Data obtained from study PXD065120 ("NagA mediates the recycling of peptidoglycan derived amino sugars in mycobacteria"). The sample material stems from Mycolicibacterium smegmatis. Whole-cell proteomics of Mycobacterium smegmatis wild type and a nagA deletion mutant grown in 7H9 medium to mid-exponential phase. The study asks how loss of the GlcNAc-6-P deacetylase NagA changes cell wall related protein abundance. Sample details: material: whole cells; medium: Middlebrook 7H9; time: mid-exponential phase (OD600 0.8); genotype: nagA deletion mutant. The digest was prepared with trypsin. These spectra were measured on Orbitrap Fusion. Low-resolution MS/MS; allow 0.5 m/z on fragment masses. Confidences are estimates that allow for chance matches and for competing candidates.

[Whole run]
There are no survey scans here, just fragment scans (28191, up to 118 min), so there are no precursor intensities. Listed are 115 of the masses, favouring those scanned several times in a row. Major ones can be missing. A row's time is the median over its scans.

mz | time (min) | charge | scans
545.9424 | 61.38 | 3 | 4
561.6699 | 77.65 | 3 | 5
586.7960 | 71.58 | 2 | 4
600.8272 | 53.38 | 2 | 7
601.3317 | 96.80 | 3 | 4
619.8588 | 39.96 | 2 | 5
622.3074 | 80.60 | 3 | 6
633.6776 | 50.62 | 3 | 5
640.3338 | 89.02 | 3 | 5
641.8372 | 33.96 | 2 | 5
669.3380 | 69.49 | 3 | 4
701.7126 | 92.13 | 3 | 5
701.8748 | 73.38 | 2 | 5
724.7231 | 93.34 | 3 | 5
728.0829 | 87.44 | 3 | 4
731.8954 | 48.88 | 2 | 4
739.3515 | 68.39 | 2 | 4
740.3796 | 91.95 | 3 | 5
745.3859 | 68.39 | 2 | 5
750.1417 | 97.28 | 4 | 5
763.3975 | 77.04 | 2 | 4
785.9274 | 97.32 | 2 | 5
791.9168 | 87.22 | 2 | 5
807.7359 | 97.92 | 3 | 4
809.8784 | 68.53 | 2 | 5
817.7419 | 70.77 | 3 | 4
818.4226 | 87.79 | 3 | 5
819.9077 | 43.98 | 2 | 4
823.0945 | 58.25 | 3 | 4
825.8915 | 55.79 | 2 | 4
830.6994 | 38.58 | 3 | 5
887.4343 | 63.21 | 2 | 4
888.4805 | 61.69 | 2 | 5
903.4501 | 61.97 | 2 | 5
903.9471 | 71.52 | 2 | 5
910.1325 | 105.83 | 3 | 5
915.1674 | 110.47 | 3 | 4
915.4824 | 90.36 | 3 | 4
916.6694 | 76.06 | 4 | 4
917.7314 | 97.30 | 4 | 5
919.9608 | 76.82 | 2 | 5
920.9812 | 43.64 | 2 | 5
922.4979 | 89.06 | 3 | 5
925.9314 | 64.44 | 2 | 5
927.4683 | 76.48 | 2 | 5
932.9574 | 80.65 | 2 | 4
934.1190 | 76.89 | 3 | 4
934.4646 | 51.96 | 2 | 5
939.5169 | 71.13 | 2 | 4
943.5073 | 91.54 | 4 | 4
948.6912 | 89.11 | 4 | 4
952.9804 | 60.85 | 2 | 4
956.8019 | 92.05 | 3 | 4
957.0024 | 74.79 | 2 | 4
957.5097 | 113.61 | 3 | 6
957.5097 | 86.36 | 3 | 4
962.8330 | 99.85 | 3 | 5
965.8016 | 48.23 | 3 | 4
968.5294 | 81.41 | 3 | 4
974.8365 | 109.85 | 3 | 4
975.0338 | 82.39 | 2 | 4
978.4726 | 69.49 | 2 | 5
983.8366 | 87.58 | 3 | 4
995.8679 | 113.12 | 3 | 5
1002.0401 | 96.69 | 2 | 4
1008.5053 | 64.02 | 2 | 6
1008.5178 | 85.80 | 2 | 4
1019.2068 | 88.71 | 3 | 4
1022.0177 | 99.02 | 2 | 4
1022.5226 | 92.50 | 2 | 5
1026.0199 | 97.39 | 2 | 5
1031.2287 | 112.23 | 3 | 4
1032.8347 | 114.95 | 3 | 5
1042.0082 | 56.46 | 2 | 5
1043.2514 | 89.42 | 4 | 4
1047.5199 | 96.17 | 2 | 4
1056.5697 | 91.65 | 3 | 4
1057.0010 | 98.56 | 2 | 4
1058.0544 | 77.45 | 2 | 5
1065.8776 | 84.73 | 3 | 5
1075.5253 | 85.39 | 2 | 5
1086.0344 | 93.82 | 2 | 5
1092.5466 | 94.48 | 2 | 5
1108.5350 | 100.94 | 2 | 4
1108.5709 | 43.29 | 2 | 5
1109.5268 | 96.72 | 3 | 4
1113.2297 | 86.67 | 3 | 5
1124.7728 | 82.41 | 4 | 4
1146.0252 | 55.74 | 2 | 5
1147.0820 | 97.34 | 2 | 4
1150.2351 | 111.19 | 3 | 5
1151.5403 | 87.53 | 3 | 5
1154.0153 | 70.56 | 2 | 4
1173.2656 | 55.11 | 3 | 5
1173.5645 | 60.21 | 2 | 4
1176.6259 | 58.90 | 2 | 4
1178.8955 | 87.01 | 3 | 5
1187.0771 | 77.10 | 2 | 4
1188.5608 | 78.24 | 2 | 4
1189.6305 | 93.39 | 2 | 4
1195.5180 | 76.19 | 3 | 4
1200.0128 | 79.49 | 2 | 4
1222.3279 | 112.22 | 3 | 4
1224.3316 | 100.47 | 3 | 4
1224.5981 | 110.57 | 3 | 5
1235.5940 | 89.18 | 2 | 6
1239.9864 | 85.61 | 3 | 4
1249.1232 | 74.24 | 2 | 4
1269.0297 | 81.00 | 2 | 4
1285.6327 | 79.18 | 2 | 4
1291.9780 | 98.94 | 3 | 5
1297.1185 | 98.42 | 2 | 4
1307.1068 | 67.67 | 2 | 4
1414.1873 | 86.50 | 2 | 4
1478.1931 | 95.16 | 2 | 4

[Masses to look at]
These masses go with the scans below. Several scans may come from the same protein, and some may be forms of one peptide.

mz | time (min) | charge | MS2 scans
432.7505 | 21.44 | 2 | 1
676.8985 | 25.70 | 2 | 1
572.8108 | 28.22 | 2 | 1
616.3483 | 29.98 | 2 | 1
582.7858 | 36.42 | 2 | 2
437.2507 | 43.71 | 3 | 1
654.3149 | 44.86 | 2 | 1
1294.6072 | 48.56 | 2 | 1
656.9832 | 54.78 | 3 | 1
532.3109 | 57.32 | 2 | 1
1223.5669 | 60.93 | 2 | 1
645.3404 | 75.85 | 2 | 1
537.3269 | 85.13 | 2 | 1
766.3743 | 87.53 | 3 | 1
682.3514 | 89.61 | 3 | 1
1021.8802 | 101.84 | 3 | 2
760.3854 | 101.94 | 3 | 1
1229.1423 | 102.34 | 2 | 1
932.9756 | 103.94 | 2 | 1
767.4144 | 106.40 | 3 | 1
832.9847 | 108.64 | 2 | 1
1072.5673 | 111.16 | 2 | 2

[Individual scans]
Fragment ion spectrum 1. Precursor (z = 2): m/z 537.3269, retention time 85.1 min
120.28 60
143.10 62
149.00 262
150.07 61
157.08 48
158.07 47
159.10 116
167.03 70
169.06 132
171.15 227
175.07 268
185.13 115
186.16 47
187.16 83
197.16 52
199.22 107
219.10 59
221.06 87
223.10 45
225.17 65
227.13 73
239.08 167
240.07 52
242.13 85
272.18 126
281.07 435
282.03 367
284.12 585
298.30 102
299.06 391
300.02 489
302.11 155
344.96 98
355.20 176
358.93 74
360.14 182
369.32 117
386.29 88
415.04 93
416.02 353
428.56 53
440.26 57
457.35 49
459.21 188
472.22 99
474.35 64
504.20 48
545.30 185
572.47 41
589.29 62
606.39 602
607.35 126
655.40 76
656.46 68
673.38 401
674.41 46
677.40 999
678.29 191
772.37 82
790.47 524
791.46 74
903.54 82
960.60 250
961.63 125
Top hit: IGLLAFVANR
Confidence in the match: 99%
Source protein: Methyltransferase type 11 (MSMEI_6483, I7GGL6)
Explained peaks: {"a2+": 143.10, "y1-H2O+": 157.08, "b2+": 171.15, "y1+": 175.07, "y2-NH3+": 272.18, "b3+": 284.12, "y3+": 360.14, "a4+": 369.32, "a5+": 440.26, "y4+": 459.21, "y5-NH3+": 589.29, "y5+": 606.39, "y5+ M+1": 607.35, "y6+": 677.40, "y6+ M+1": 678.29, "y7+": 790.47, "y7+ M+1": 791.46, "y8+": 903.54, "y9+": 960.60, "y9+ M+1": 961.63}

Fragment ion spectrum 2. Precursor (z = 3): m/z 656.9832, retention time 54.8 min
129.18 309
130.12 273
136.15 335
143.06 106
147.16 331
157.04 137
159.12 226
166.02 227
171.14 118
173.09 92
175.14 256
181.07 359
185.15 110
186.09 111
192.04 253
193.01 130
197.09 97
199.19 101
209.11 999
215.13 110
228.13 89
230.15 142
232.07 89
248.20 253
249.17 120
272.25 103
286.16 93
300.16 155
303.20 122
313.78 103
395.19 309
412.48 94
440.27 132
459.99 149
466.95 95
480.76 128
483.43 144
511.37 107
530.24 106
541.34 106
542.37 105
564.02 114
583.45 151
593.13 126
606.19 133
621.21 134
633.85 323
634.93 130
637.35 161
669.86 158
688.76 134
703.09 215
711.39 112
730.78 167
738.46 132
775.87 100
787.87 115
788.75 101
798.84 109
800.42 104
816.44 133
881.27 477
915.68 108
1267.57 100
Top hit: AHWDDEELRWHVFTK
Confidence in the match: 99%
Source protein: Monooxygenase (MSMEG_1030, A0QR91)
Explained peaks: {"y1-H2O+": 129.18, "y1+": 147.16, "imm. W": 159.12, "a2+": 181.07, "b2+": 209.11, "y2-H2O+": 230.15, "y2+": 248.20, "y3+ or b3+": 395.19, "b10++": 669.86, "b11++": 738.46, "b12++ or y12++": 787.87, "y6-NH3+": 800.42, "y13++": 881.27}

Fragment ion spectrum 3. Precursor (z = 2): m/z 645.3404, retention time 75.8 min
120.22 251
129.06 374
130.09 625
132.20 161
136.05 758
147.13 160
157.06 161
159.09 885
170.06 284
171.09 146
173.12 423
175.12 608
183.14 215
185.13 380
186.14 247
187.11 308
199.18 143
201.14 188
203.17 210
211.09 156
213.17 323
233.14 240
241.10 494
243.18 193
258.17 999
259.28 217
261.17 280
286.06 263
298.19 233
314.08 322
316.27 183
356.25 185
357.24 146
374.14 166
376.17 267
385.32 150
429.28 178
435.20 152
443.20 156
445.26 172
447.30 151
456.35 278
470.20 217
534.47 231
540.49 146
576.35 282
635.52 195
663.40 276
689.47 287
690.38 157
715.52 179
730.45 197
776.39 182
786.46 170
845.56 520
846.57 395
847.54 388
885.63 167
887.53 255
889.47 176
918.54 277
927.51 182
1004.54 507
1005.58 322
Top hit: WVDSLLEATAGK
Confidence in the match: 99%
Source protein: Thioredoxin (MSMEI_4791, I7GED5)
Explained peaks: {"y1-H2O+": 129.06, "y1+": 147.13, "a2+": 258.17, "b2+": 286.06, "y4+": 376.17, "y5-H2O+": 429.28, "y9++": 445.26, "y5+": 447.30, "b4-H2O+": 470.20, "y6+": 576.35, "y7+": 689.47, "y7+ M+1": 690.38, "y9+": 889.47, "y10+": 1004.54, "y10+ M+1": 1005.58}

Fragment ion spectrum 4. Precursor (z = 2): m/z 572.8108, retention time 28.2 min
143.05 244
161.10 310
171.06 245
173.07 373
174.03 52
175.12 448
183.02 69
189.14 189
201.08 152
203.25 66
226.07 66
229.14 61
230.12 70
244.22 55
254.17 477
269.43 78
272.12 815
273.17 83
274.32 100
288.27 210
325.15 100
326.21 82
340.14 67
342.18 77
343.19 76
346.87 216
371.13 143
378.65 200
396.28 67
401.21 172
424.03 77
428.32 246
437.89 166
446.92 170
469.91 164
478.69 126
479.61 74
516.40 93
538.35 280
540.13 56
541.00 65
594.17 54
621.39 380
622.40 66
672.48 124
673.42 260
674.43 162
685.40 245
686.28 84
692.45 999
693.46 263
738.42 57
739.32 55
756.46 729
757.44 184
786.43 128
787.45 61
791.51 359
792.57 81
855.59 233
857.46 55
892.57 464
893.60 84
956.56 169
Top hit: STTVAM(+15.99)HLLR
Confidence in the match: 99%
Source protein: CinA-like protein (cinA, A0QY28)
Explained peaks: {"a2+": 161.10, "b2-H2O+": 171.06, "y1+": 175.12, "b2+": 189.14, "b3-H2O+": 272.12, "y2+": 288.27, "b4-H2O+": 371.13, "y6++": 378.65, "y3+": 401.21, "y7++": 428.32, "y4+": 538.35, "y5+": 685.40, "y5+ M+1": 686.28, "y6-H2O+": 738.42, "y6+": 756.46, "y6+ M+1": 757.44, "y7+": 855.59, "b8+": 857.46, "y8+": 956.56}

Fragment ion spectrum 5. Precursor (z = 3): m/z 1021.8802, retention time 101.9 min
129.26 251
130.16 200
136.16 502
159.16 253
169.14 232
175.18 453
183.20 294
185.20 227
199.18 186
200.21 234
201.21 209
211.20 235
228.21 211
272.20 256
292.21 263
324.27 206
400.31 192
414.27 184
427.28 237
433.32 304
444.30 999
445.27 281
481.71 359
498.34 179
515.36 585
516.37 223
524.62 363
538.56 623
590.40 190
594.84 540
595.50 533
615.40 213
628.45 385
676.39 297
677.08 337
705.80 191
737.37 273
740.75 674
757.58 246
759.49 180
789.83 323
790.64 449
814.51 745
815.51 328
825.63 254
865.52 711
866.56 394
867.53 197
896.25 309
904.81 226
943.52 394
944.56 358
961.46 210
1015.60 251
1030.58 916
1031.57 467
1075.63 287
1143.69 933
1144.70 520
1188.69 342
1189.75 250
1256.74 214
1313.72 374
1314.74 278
Top hit: TTHHLFQPLLYQVATGIISEGEIAPATR
Confidence in the match: 99%
Source protein: NADH:ubiquinone reductase (non-electrogenic) (ndh, A0QYD6)
Explained peaks: {"imm. Y": 136.16, "y1+": 175.18, "b2-H2O+": 185.20, "y4-NH3+": 427.28, "b7++": 433.32, "y4+": 444.30, "y4+ M+1": 445.27, "b8++": 481.71, "y5-NH3+": 498.34, "y5+": 515.36, "y5+ M+1": 516.37, "b9++": 538.56, "b5+": 590.40, "b10++": 594.84, "y6+": 628.45, "b11++": 676.39, "b6+": 737.37, "b12++": 740.75, "y7+": 757.58, "y8+": 814.51, "y8+ M+1": 815.51, "b14++": 825.63, "b7+": 865.52, "b7+ M+1": 866.56, "b16++": 904.81, "y9+": 943.52, "b17++": 961.46, "y10+": 1030.58, "y10+ M+1": 1031.57, "b9+": 1075.63, "y11+": 1143.69, "y11+ M+1": 1144.70, "b10+": 1188.69, "b10+ M+1": 1189.75, "y12+": 1256.74, "y13+": 1313.72, "y13+ M+1": 1314.74}

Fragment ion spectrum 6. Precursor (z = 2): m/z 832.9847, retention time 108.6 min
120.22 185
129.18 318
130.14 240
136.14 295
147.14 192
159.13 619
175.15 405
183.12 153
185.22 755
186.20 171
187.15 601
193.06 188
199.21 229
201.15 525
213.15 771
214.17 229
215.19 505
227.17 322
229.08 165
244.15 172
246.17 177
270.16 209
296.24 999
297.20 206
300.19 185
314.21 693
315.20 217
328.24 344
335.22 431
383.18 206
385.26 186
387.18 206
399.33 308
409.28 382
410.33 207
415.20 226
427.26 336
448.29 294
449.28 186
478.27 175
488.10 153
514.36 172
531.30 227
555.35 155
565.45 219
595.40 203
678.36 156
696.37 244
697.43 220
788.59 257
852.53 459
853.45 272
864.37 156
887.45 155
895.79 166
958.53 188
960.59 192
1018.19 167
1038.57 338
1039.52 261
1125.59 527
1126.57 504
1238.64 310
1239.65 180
Top hit: IVTLLSWGVTFLSTK
Confidence in the match: 99%
Source protein: NADH:ubiquinone reductase (non-electrogenic) (ndh, A0QYD6)
Explained peaks: {"imm. F": 120.22, "y1-H2O+": 129.18, "y1+": 147.14, "imm. W": 159.13, "a2+": 185.22, "b2+": 213.15, "b3-H2O+": 296.24, "b3+": 314.21, "y3+": 335.22, "a4+": 399.33, "b4-H2O+": 409.28, "b4+": 427.26, "y4+": 448.29, "y5+": 595.40, "y6-H2O+": 678.36, "y6+": 696.37, "y8+": 852.53, "y8+ M+1": 853.45, "y9+": 1038.57, "y9+ M+1": 1039.52, "y10+": 1125.59, "y11+": 1238.64, "y11+ M+1": 1239.65}

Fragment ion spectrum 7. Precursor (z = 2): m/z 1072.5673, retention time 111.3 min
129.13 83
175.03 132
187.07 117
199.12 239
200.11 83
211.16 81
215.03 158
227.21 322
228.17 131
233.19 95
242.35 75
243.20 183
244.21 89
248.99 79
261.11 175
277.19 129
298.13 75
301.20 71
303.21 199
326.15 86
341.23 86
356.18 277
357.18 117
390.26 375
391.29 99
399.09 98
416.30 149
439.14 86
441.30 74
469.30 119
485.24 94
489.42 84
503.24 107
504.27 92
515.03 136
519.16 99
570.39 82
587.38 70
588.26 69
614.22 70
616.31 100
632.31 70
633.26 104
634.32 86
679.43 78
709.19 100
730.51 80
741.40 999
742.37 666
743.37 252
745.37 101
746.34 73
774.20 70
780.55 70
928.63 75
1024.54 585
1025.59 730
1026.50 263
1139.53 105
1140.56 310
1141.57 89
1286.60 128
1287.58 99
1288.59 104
Top hit: LIELFELFDPADPEVIAGR
Confidence in the match: 99%
Source protein: Thioredoxin (MSMEI_4791, I7GED5)
Explained peaks: {"y1+": 175.03, "a2+": 199.12, "y2-NH3+": 215.03, "b2+": 227.21, "y3+": 303.21, "b3+": 356.18, "y4+": 416.30, "a4+": 441.30, "b4+": 469.30, "y11++": 570.39, "b5+": 616.31, "y7+": 741.40, "b6+": 745.37, "y10+": 1024.54, "y11+": 1139.53, "y12+": 1286.60, "y12+ M+1": 1287.58, "b11+": 1288.59}

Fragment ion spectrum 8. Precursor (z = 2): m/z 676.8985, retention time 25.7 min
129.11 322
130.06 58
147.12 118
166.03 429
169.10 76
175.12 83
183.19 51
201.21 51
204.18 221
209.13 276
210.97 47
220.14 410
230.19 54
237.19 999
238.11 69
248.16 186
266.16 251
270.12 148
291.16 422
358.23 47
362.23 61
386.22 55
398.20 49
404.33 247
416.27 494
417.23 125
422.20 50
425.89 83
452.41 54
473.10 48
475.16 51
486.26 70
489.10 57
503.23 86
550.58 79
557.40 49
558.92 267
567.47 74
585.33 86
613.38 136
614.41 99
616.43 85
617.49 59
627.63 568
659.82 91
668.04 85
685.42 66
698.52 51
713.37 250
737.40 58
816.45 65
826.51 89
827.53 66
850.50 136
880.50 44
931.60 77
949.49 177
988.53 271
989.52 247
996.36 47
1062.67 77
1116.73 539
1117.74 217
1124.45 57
Top hit: VHKGDTVLVISGK
Confidence in the match: 99%
Source protein: Large ribosomal subunit protein uL24 (rplX, A0QSG0)
Explained peaks: {"y1-H2O+": 129.11, "y1+": 147.12, "y2+": 204.18, "a2+": 209.13, "b2+": 237.19, "y3+": 291.16, "y7++": 358.23, "y4-H2O+": 386.22, "y4+ or b4-H2O+": 404.33, "b4+": 422.20, "b8++": 425.89, "y5+": 503.23, "y11++": 558.92, "y6+": 616.43, "y12++": 627.63, "parent-H2O++": 668.04, "y7-NH3+": 698.52, "b7+": 737.40, "y8+": 816.45, "b8+": 850.50, "b9+": 949.49, "y10+": 988.53, "b10+": 1062.67, "y11+": 1116.73, "y11+ M+1": 1117.74}

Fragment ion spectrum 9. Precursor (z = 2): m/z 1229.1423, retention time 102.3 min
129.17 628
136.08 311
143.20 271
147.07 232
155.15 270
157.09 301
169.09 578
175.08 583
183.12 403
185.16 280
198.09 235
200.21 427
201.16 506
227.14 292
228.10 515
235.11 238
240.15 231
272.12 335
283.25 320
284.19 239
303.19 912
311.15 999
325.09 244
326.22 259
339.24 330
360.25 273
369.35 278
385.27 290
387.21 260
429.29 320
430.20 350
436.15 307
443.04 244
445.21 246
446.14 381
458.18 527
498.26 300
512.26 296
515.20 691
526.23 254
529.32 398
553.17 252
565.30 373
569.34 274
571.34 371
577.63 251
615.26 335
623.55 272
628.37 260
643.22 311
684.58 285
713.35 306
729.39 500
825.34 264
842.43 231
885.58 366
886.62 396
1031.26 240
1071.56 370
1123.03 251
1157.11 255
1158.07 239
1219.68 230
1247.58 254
Top hit: AAEPVNFLPGQYVSVGVTLPDGAR
Confidence in the match: 90%
Source protein: nitric oxide dioxygenase (MSMEG_1336, A0QS38)
Explained peaks: {"imm. Y": 136.08, "b2+": 143.20, "y1-H2O+": 157.09, "y1+": 175.08, "y2-H2O+": 228.10, "b3+": 272.12, "y3+": 303.19, "b4+": 369.35, "y5+": 515.20, "b6-NH3+": 565.30, "y6+": 628.37, "y7+ or b7+": 729.39, "b8-NH3+": 825.34, "b8+": 842.43, "y9+": 885.58, "y11+": 1071.56}

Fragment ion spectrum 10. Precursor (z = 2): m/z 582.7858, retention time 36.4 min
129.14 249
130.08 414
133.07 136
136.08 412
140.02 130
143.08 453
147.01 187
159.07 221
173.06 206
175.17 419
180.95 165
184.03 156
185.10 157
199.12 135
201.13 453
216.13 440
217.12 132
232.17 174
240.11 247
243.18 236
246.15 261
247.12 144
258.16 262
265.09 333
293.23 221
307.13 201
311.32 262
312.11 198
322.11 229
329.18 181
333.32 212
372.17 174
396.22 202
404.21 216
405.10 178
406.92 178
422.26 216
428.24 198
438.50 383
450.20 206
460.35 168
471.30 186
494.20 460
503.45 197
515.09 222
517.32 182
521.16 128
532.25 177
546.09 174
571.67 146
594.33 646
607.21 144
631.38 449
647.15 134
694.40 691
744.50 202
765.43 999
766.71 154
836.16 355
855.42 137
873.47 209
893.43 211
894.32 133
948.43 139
Top hit: AAEQAISGFDR
Confidence in the match: 99%
Source protein: CinA-like protein (cinA, A0QY28)
Explained peaks: {"b2+": 143.08, "y1+": 175.17, "a4+": 372.17, "b5+": 471.30, "y4+": 494.20, "y6+": 694.40, "y7+": 765.43, "y8+": 893.43, "y8+ M+1": 894.32}

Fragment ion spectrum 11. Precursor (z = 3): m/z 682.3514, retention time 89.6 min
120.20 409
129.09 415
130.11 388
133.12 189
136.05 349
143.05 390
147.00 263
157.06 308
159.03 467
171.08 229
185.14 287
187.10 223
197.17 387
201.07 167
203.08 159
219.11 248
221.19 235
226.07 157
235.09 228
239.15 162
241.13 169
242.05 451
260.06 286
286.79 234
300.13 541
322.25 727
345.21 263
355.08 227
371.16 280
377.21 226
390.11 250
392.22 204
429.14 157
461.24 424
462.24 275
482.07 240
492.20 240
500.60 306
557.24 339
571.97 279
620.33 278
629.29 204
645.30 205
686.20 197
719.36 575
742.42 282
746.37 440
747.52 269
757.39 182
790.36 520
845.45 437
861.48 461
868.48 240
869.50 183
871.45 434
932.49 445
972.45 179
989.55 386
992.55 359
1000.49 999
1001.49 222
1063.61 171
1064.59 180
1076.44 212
Top hit: TRIEELEEIAAAVQDTEK
Confidence in the match: 99%
Source protein: NADH:ubiquinone reductase (non-electrogenic) (ndh, A0QYD6)
Explained peaks: {"y1-H2O+": 129.09, "y1+": 147.00, "b2-NH3+": 241.13, "b3+": 371.16, "y3+": 377.21, "y4+": 492.20, "b9++": 557.24, "y5+": 620.33, "b5+": 629.29, "y6+": 719.36, "b6+": 742.42, "y7+": 790.36, "y8+": 861.48, "b7+": 871.45, "y9+": 932.49, "y17++ or a8+": 972.45, "b8+": 1000.49, "b8+ M+1": 1001.49}

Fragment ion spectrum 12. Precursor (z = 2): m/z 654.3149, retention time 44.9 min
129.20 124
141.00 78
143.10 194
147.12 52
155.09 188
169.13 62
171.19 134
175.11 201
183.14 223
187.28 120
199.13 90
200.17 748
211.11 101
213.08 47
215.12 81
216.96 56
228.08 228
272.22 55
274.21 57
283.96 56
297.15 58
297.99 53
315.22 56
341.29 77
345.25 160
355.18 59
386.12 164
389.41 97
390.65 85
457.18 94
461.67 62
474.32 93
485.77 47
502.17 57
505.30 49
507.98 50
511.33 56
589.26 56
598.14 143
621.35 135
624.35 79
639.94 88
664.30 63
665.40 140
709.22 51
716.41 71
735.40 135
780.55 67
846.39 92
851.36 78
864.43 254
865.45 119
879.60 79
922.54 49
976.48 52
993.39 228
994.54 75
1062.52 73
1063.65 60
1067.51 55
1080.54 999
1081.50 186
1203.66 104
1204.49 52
Top hit: NLSEENFEAVR
Confidence in the match: 99%
Source protein: CinA-like protein (cinA, A0QY28)
Explained peaks: {"y1+": 175.11, "a2+": 200.17, "b2-NH3+": 211.11, "b2+": 228.08, "y2+": 274.21, "b3-H2O+": 297.15, "b3+": 315.22, "y3+": 345.25, "y4-NH3+": 457.18, "y4+": 474.32, "y5+": 621.35, "y6+": 735.40, "y7-H2O+": 846.39, "y7+": 864.43, "y7+ M+1": 865.45, "y8-NH3+": 976.48, "y8+": 993.39, "y8+ M+1": 994.54, "y9-H2O+": 1062.52, "y9-H2O+ M+1": 1063.65, "y9+": 1080.54, "y9+ M+1": 1081.50}

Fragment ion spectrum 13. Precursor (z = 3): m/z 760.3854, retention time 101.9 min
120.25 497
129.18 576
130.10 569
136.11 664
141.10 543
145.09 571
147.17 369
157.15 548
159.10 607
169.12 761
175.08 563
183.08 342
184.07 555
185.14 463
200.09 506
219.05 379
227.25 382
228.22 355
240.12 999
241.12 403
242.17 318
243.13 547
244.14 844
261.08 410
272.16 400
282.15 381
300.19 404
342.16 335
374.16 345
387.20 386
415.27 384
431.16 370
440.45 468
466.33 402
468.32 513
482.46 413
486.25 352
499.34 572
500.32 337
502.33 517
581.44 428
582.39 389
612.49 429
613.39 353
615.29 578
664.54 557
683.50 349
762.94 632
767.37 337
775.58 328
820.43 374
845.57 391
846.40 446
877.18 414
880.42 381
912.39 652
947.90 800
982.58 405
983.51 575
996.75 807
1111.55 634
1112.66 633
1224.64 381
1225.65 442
Top hit: GSGSPAALDWLIEHTELAAGQR
Confidence in the match: 99%
Source protein: Methyltransferase type 11 (MSMEI_6483, I7GGL6)
Explained peaks: {"b2+": 145.09, "y1-H2O+": 157.15, "imm. W": 159.10, "y1+": 175.08, "y3-H2O+": 342.16, "y4+": 431.16, "y5+": 502.33, "y6+": 615.29, "y8+": 845.57, "y9+": 982.58, "y10+": 1111.55, "y11+": 1224.64}

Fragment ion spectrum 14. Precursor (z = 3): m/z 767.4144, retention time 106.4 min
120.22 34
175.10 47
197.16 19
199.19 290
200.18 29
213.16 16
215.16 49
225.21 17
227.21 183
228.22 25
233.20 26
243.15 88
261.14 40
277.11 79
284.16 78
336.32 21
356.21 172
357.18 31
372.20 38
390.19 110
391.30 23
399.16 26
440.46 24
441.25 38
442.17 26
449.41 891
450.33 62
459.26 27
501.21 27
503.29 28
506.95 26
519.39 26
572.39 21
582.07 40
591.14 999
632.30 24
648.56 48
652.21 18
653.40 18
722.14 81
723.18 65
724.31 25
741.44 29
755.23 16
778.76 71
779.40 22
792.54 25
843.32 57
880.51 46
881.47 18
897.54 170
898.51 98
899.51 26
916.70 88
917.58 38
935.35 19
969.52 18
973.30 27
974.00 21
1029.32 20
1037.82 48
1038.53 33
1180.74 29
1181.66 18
Relative to scan 7, this peptide measures about 156.10 Da heavier. The peaks in common include scan 7's b2+, b3+ and y1+. Shifted by that mass, divided by the ion's charge: scan 7's y3+ to 459.26 (y4+ here), y4+ to 572.39 (y5+ here), y7+ to 897.54 (y8+ here), y10+ to 1180.74 (y11+ here), y11++ to 648.56 (y12++ here).
Top hit: LIELFELFDPADPEVIAGRR
Confidence in the match: 99%
Source protein: Thioredoxin (MSMEI_4791, I7GED5)
Explained peaks: {"imm. F": 120.22, "y1+": 175.10, "a2+": 199.19, "b2+": 227.21, "y6++": 336.32, "b3+": 356.21, "b3+ M+1": 357.18, "y8++": 449.41, "y4+": 459.26, "y9++": 506.95, "y5+": 572.39, "y11++": 591.14, "y12++": 648.56, "y13++": 722.14, "y8-NH3+": 880.51, "y8-NH3+ M+1": 881.47, "y8+": 897.54, "y8+ M+1": 898.51, "y16++": 916.70, "y17++": 973.30, "y18++": 1037.82, "y11+": 1180.74, "y11+ M+1": 1181.66}

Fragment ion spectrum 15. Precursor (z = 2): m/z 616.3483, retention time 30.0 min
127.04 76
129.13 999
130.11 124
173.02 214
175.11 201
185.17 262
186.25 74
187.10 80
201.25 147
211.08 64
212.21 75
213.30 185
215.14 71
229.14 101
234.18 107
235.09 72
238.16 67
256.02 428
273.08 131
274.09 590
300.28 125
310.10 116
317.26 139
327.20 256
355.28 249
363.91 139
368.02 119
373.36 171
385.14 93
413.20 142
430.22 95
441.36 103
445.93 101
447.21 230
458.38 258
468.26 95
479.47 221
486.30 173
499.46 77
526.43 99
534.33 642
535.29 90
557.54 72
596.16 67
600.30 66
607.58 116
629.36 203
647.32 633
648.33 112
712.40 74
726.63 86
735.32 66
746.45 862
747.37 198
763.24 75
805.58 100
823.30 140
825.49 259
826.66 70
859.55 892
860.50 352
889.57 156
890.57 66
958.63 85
Top hit: GDTVLVISGKDK
Confidence in the match: 99%
Source protein: Large ribosomal subunit protein uL24 (rplX, A0QSG0)
Explained peaks: {"y1-H2O+": 129.13, "b2+": 173.02, "b3-H2O+": 256.02, "b3+": 274.09, "y4-NH3+ or y8++": 430.22, "y4+": 447.21, "b5-H2O+": 468.26, "b5+": 486.30, "y5+": 534.33, "y5+ M+1": 535.29, "parent-H2O++": 607.58, "y6-H2O+": 629.36, "y6+": 647.32, "y6+ M+1": 648.33, "y7+": 746.45, "y7+ M+1": 747.37, "y8+": 859.55, "y8+ M+1": 860.50, "y9+": 958.63}

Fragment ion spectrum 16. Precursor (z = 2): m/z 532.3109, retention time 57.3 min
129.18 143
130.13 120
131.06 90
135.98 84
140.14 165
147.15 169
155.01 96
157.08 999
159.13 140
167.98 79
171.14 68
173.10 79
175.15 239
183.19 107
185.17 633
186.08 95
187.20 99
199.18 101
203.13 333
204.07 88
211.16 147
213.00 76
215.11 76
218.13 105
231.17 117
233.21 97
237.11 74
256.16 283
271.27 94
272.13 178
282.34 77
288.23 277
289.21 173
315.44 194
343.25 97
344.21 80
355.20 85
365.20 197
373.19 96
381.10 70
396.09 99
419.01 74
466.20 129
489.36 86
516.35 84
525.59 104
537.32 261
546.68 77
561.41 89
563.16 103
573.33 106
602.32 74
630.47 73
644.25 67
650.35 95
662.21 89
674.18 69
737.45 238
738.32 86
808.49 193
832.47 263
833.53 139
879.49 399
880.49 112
Top hit: ALAASIATFAK
Confidence in the match: 99%
Source protein: nitric oxide dioxygenase (MSMEG_1336, A0QS38)
Explained peaks: {"y1+": 147.15, "a2+": 157.08, "b2+": 185.17, "y2+": 218.13, "b3+": 256.16, "y3+": 365.20, "y4+": 466.20, "y5+": 537.32, "y6+": 650.35, "y7+": 737.45, "y7+ M+1": 738.32, "y8+": 808.49, "y9+": 879.49, "y9+ M+1": 880.49}

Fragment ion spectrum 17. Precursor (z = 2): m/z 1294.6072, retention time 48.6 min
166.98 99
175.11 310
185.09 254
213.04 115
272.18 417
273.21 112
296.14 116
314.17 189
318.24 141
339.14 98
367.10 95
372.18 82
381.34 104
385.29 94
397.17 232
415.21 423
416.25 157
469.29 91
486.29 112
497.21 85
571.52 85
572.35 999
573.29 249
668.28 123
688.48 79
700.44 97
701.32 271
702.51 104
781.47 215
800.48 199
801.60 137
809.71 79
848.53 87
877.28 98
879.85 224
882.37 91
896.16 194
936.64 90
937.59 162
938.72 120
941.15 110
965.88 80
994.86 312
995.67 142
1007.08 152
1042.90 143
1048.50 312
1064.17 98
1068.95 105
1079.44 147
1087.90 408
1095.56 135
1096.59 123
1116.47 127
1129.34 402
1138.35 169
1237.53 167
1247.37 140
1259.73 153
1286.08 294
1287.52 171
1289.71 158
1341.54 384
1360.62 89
Top hit: APDTESTAGGSQVQESTAAEANTPLR
Confidence in the match: 90%
Source protein: DUF8129 domain-containing protein (MSMEI_5197, I7GDX8)
Explained peaks: {"y1+": 175.11, "b4-H2O+": 367.10, "y3+ or b4+": 385.29, "y4-NH3+": 469.29, "y4+": 486.29, "y7+": 800.48, "y17++": 879.85, "y20++": 994.86, "y12+": 1259.73}

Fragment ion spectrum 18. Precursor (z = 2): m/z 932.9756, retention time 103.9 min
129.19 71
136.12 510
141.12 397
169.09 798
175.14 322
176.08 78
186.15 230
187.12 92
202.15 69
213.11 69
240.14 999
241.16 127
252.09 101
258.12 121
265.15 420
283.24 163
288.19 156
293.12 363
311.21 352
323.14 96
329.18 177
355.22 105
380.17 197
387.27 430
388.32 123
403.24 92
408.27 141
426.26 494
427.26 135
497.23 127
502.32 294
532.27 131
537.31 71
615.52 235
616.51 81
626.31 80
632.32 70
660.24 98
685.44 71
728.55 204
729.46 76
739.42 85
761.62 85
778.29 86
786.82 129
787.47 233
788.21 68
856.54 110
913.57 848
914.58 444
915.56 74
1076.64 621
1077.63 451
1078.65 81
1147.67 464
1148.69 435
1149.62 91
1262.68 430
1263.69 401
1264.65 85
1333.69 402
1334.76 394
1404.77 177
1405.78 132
Top hit: YEPAAADAYGQLLDVLR
Confidence in the match: 99%
Source protein: CinA-like protein (cinA, A0QY28)
Explained peaks: {"y1+": 175.14, "a2+": 265.15, "y2+": 288.19, "b2+": 293.12, "y3+": 387.27, "y3+ M+1": 388.32, "y4+": 502.32, "b5+": 532.27, "y5+": 615.52, "y5+ M+1": 616.51, "y11++": 632.32, "y6+": 728.55, "y6+ M+1": 729.46, "y7+": 856.54, "y8+": 913.57, "y8+ M+1": 914.58, "y9+": 1076.64, "y9+ M+1": 1077.63, "y10+": 1147.67, "y11+": 1262.68, "y11+ M+1": 1263.69, "y12+": 1333.69, "y12+ M+1": 1334.76, "y13+": 1404.77, "y13+ M+1": 1405.78}

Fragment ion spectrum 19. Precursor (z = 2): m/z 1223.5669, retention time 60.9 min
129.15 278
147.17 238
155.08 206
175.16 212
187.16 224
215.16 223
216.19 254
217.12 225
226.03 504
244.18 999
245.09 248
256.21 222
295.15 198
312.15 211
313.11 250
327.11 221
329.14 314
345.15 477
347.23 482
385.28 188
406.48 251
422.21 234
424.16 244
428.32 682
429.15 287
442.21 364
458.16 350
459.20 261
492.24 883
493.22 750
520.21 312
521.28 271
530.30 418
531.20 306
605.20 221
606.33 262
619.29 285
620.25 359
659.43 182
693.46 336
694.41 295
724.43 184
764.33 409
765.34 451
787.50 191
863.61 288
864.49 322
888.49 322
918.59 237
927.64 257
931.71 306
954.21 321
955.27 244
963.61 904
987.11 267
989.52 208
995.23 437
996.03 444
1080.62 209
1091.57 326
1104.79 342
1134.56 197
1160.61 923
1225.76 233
Top hit: LTDQPGASEYM(+15.99)M(+15.99)GGIVAYANTPK
Confidence in the match: 99%
Source protein: CinA-like protein (cinA, A0QY28)
Explained peaks: {"y1-H2O+": 129.15, "y1+": 147.17, "a2+": 187.16, "b2+": 215.16, "y2+": 244.18, "b3-H2O+": 312.15, "b3-NH3+": 313.11, "y3-H2O+": 327.11, "y3+": 345.15, "b4+": 458.16, "y4+": 459.20, "y5+": 530.30, "y12++": 619.29, "y6+": 693.46, "y7+": 764.33, "y19++": 995.23}

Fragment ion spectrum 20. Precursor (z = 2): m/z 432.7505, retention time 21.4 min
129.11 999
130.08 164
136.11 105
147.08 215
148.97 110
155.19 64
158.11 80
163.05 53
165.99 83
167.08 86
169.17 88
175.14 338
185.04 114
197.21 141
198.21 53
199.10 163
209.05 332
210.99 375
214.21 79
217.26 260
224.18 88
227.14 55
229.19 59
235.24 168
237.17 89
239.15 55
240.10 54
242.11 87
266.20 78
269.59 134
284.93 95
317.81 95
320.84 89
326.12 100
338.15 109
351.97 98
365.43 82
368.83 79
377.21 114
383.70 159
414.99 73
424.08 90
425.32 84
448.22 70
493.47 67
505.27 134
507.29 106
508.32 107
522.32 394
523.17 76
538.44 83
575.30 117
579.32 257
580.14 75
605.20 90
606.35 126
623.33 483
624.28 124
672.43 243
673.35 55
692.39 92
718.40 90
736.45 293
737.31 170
Top hit: KLTPSYR
Confidence in the match: 99%
Source protein: Monooxygenase (MSMEG_1030, A0QR91)
Explained peaks: {"imm. Y": 136.11, "y1-NH3+": 158.11, "y1+": 175.14, "a2+": 214.21, "b2-H2O+": 224.18, "b2+": 242.11, "b3-NH3+": 326.12, "y2+": 338.15, "y6++": 368.83, "parent-H2O++": 424.08, "y4-NH3+": 505.27, "y4+": 522.32, "y4+ M+1": 523.17, "y5-NH3+": 606.35, "y5+": 623.33, "y5+ M+1": 624.28, "b6-H2O+": 672.43, "y6+": 736.45, "y6+ M+1": 737.31}

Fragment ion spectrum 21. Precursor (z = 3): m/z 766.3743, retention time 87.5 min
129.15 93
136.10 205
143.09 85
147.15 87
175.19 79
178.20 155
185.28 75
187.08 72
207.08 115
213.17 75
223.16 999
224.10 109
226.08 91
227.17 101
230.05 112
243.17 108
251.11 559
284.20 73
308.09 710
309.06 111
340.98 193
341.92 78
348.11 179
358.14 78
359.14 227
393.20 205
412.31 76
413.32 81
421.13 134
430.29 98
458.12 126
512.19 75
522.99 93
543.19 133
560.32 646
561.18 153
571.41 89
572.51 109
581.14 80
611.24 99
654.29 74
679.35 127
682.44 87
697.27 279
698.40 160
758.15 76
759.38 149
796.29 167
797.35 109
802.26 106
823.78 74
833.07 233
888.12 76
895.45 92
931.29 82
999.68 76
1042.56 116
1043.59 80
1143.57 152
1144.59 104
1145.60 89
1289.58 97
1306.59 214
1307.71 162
Top hit: SYGLIEDNVYTFVVHPDSNK
Confidence in the match: 99%
Source protein: Large ribosomal subunit protein uL23 (rplW, A0QSD3)
Explained peaks: {"y1-H2O+": 129.15, "imm. Y": 136.10, "y1+": 147.15, "a2+": 223.16, "y2-H2O+": 243.17, "b2+": 251.11, "b3+": 308.09, "y3+": 348.11, "a4+": 393.20, "b4+": 421.13, "y5-NH3+": 543.19, "y5+": 560.32, "y5+ M+1": 561.18, "y10++": 572.51, "y11++": 654.29, "y6-H2O+": 679.35, "y6+": 697.27, "y6+ M+1": 698.40, "y7+": 796.29, "y7+ M+1": 797.35, "y8+": 895.45, "y9+": 1042.56, "y9+ M+1": 1043.59, "y10+": 1143.57, "y10+ M+1": 1144.59, "y11-NH3+": 1289.58, "y11+": 1306.59, "y11+ M+1": 1307.71}

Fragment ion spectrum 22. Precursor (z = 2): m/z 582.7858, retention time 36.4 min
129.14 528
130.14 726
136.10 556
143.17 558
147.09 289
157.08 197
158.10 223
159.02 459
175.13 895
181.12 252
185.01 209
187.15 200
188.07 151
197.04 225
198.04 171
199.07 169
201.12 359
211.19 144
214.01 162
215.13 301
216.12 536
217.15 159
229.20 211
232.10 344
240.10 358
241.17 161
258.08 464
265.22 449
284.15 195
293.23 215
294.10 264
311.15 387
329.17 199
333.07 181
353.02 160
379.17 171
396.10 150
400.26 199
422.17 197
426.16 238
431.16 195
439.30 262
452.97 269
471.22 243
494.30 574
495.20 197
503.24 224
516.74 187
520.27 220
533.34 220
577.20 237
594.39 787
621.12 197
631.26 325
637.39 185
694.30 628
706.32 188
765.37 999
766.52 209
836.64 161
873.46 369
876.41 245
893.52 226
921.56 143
The same precursor as scan 10 and at about the same time. Shared peaks include that scan's b2+, b5+, y1+, y4+, y6+, y7+ and y8+.
Top hit: AAEQAISGFDR
Confidence in the match: 99%
Source protein: CinA-like protein (cinA, A0QY28)
Explained peaks: {"b2+": 143.17, "y1-H2O+": 157.08, "y1-NH3+": 158.10, "y1+": 175.13, "b4+": 400.26, "b5+": 471.22, "y4+": 494.30, "y4+ M+1": 495.20, "y6+": 694.30, "y7+": 765.37, "y7+ M+1": 766.52, "y8-NH3+": 876.41, "y8+": 893.52}

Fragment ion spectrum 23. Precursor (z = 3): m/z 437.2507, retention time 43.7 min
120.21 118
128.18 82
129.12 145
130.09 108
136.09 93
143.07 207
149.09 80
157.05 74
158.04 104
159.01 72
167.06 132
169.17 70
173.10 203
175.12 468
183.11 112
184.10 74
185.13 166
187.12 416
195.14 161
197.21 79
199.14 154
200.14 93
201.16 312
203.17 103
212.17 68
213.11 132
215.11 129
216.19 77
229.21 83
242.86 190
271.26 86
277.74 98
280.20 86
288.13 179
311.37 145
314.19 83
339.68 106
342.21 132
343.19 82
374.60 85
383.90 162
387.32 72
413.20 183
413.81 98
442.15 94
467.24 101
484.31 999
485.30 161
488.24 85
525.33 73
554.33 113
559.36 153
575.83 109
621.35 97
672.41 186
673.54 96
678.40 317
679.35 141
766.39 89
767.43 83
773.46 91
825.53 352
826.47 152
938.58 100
Top hit: AAQTLFGHPVLR
Confidence in the match: 99%
Source protein: Methyltransferase type 11 (MSMEI_6483, I7GGL6)
Explained peaks: {"imm. F": 120.21, "b2+": 143.07, "y1-H2O+": 157.05, "y1+": 175.12, "y4++": 242.86, "b3+ or y2-NH3+": 271.26, "y2+": 288.13, "y5++": 311.37, "y6++": 339.68, "y3+": 387.32, "y7++": 413.20, "b5-H2O+ or y4-NH3+": 467.24, "y4+": 484.31, "b11-H2O++": 559.36, "y5+": 621.35, "y6+": 678.40, "y6+ M+1": 679.35, "y7+": 825.53, "y8+": 938.58}

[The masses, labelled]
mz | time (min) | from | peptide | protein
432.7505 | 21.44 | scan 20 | KLTPSYR | Monooxygenase (A0QR91)
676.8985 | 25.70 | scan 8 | VHKGDTVLVISGK | rplX
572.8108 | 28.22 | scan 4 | STTVAM(+15.99)HLLR | cinA
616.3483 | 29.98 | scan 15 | GDTVLVISGKDK | rplX
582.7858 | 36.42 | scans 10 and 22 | AAEQAISGFDR | cinA
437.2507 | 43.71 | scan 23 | AAQTLFGHPVLR | Methyltransferase type 11 (I7GGL6)
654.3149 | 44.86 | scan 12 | NLSEENFEAVR | cinA
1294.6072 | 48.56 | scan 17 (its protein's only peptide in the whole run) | APDTESTAGGSQVQESTAAEANTPLR | DUF8129 domain-containing protein (I7GDX8) (rests on one peptide)
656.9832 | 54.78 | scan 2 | AHWDDEELRWHVFTK | Monooxygenase (A0QR91)
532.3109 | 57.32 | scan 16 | ALAASIATFAK | nitric oxide dioxygenase (A0QS38)
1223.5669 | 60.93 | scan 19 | LTDQPGASEYM(+15.99)M(+15.99)GGIVAYANTPK | cinA
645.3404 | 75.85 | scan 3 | WVDSLLEATAGK | Thioredoxin (I7GED5)
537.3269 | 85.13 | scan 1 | IGLLAFVANR | Methyltransferase type 11 (I7GGL6)
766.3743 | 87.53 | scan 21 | SYGLIEDNVYTFVVHPDSNK | rplW
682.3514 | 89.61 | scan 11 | TRIEELEEIAAAVQDTEK | ndh
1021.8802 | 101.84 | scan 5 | TTHHLFQPLLYQVATGIISEGEIAPATR | ndh
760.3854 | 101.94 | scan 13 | GSGSPAALDWLIEHTELAAGQR | Methyltransferase type 11 (I7GGL6)
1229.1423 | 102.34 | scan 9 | AAEPVNFLPGQYVSVGVTLPDGAR | nitric oxide dioxygenase (A0QS38)
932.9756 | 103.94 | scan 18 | YEPAAADAYGQLLDVLR | cinA
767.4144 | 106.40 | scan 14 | LIELFELFDPADPEVIAGRR | Thioredoxin (I7GED5)
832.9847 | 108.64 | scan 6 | IVTLLSWGVTFLSTK | ndh
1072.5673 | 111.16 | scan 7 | LIELFELFDPADPEVIAGR | Thioredoxin (I7GED5)

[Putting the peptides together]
- Scans 1, 13 and 23: 3 peptides of Methyltransferase type 11 (MSMEI_6483, I7GGL6). These scans cover residues 51-72, 107-118 and 163-172 of its 267 residues.
- Scans 2 and 20: 2 peptides of Monooxygenase (MSMEG_1030, A0QR91). These scans cover residues 112-126 and 282-288 of its 499 residues.
- Scans 3, 7 and 14: 3 peptides of Thioredoxin (MSMEI_4791, I7GED5). These scans cover residues 139-150 and 270-289 of its 296 residues.
- Scans 4, 10, 12, 18, 19 and 22: 5 peptides of CinA-like protein (cinA, A0QY28). These scans cover residues 114-124, 214-224, 242-258, 301-323 and 410-419 of its 427 residues.
- Scans 5, 6 and 11: 3 peptides of NADH:ubiquinone reductase (non-electrogenic) (ndh, A0QYD6). These scans cover residues 43-70, 408-422 and 437-454 of its 457 residues.
- Scans 8 and 15: 2 peptides of Large ribosomal subunit protein uL24 (rplX, A0QSG0). These scans cover residues 3-17 of its 105 residues.
- Scans 9 and 16: 2 peptides of nitric oxide dioxygenase (MSMEG_1336, A0QS38). These scans cover residues 70-80 and 191-214 of its 411 residues.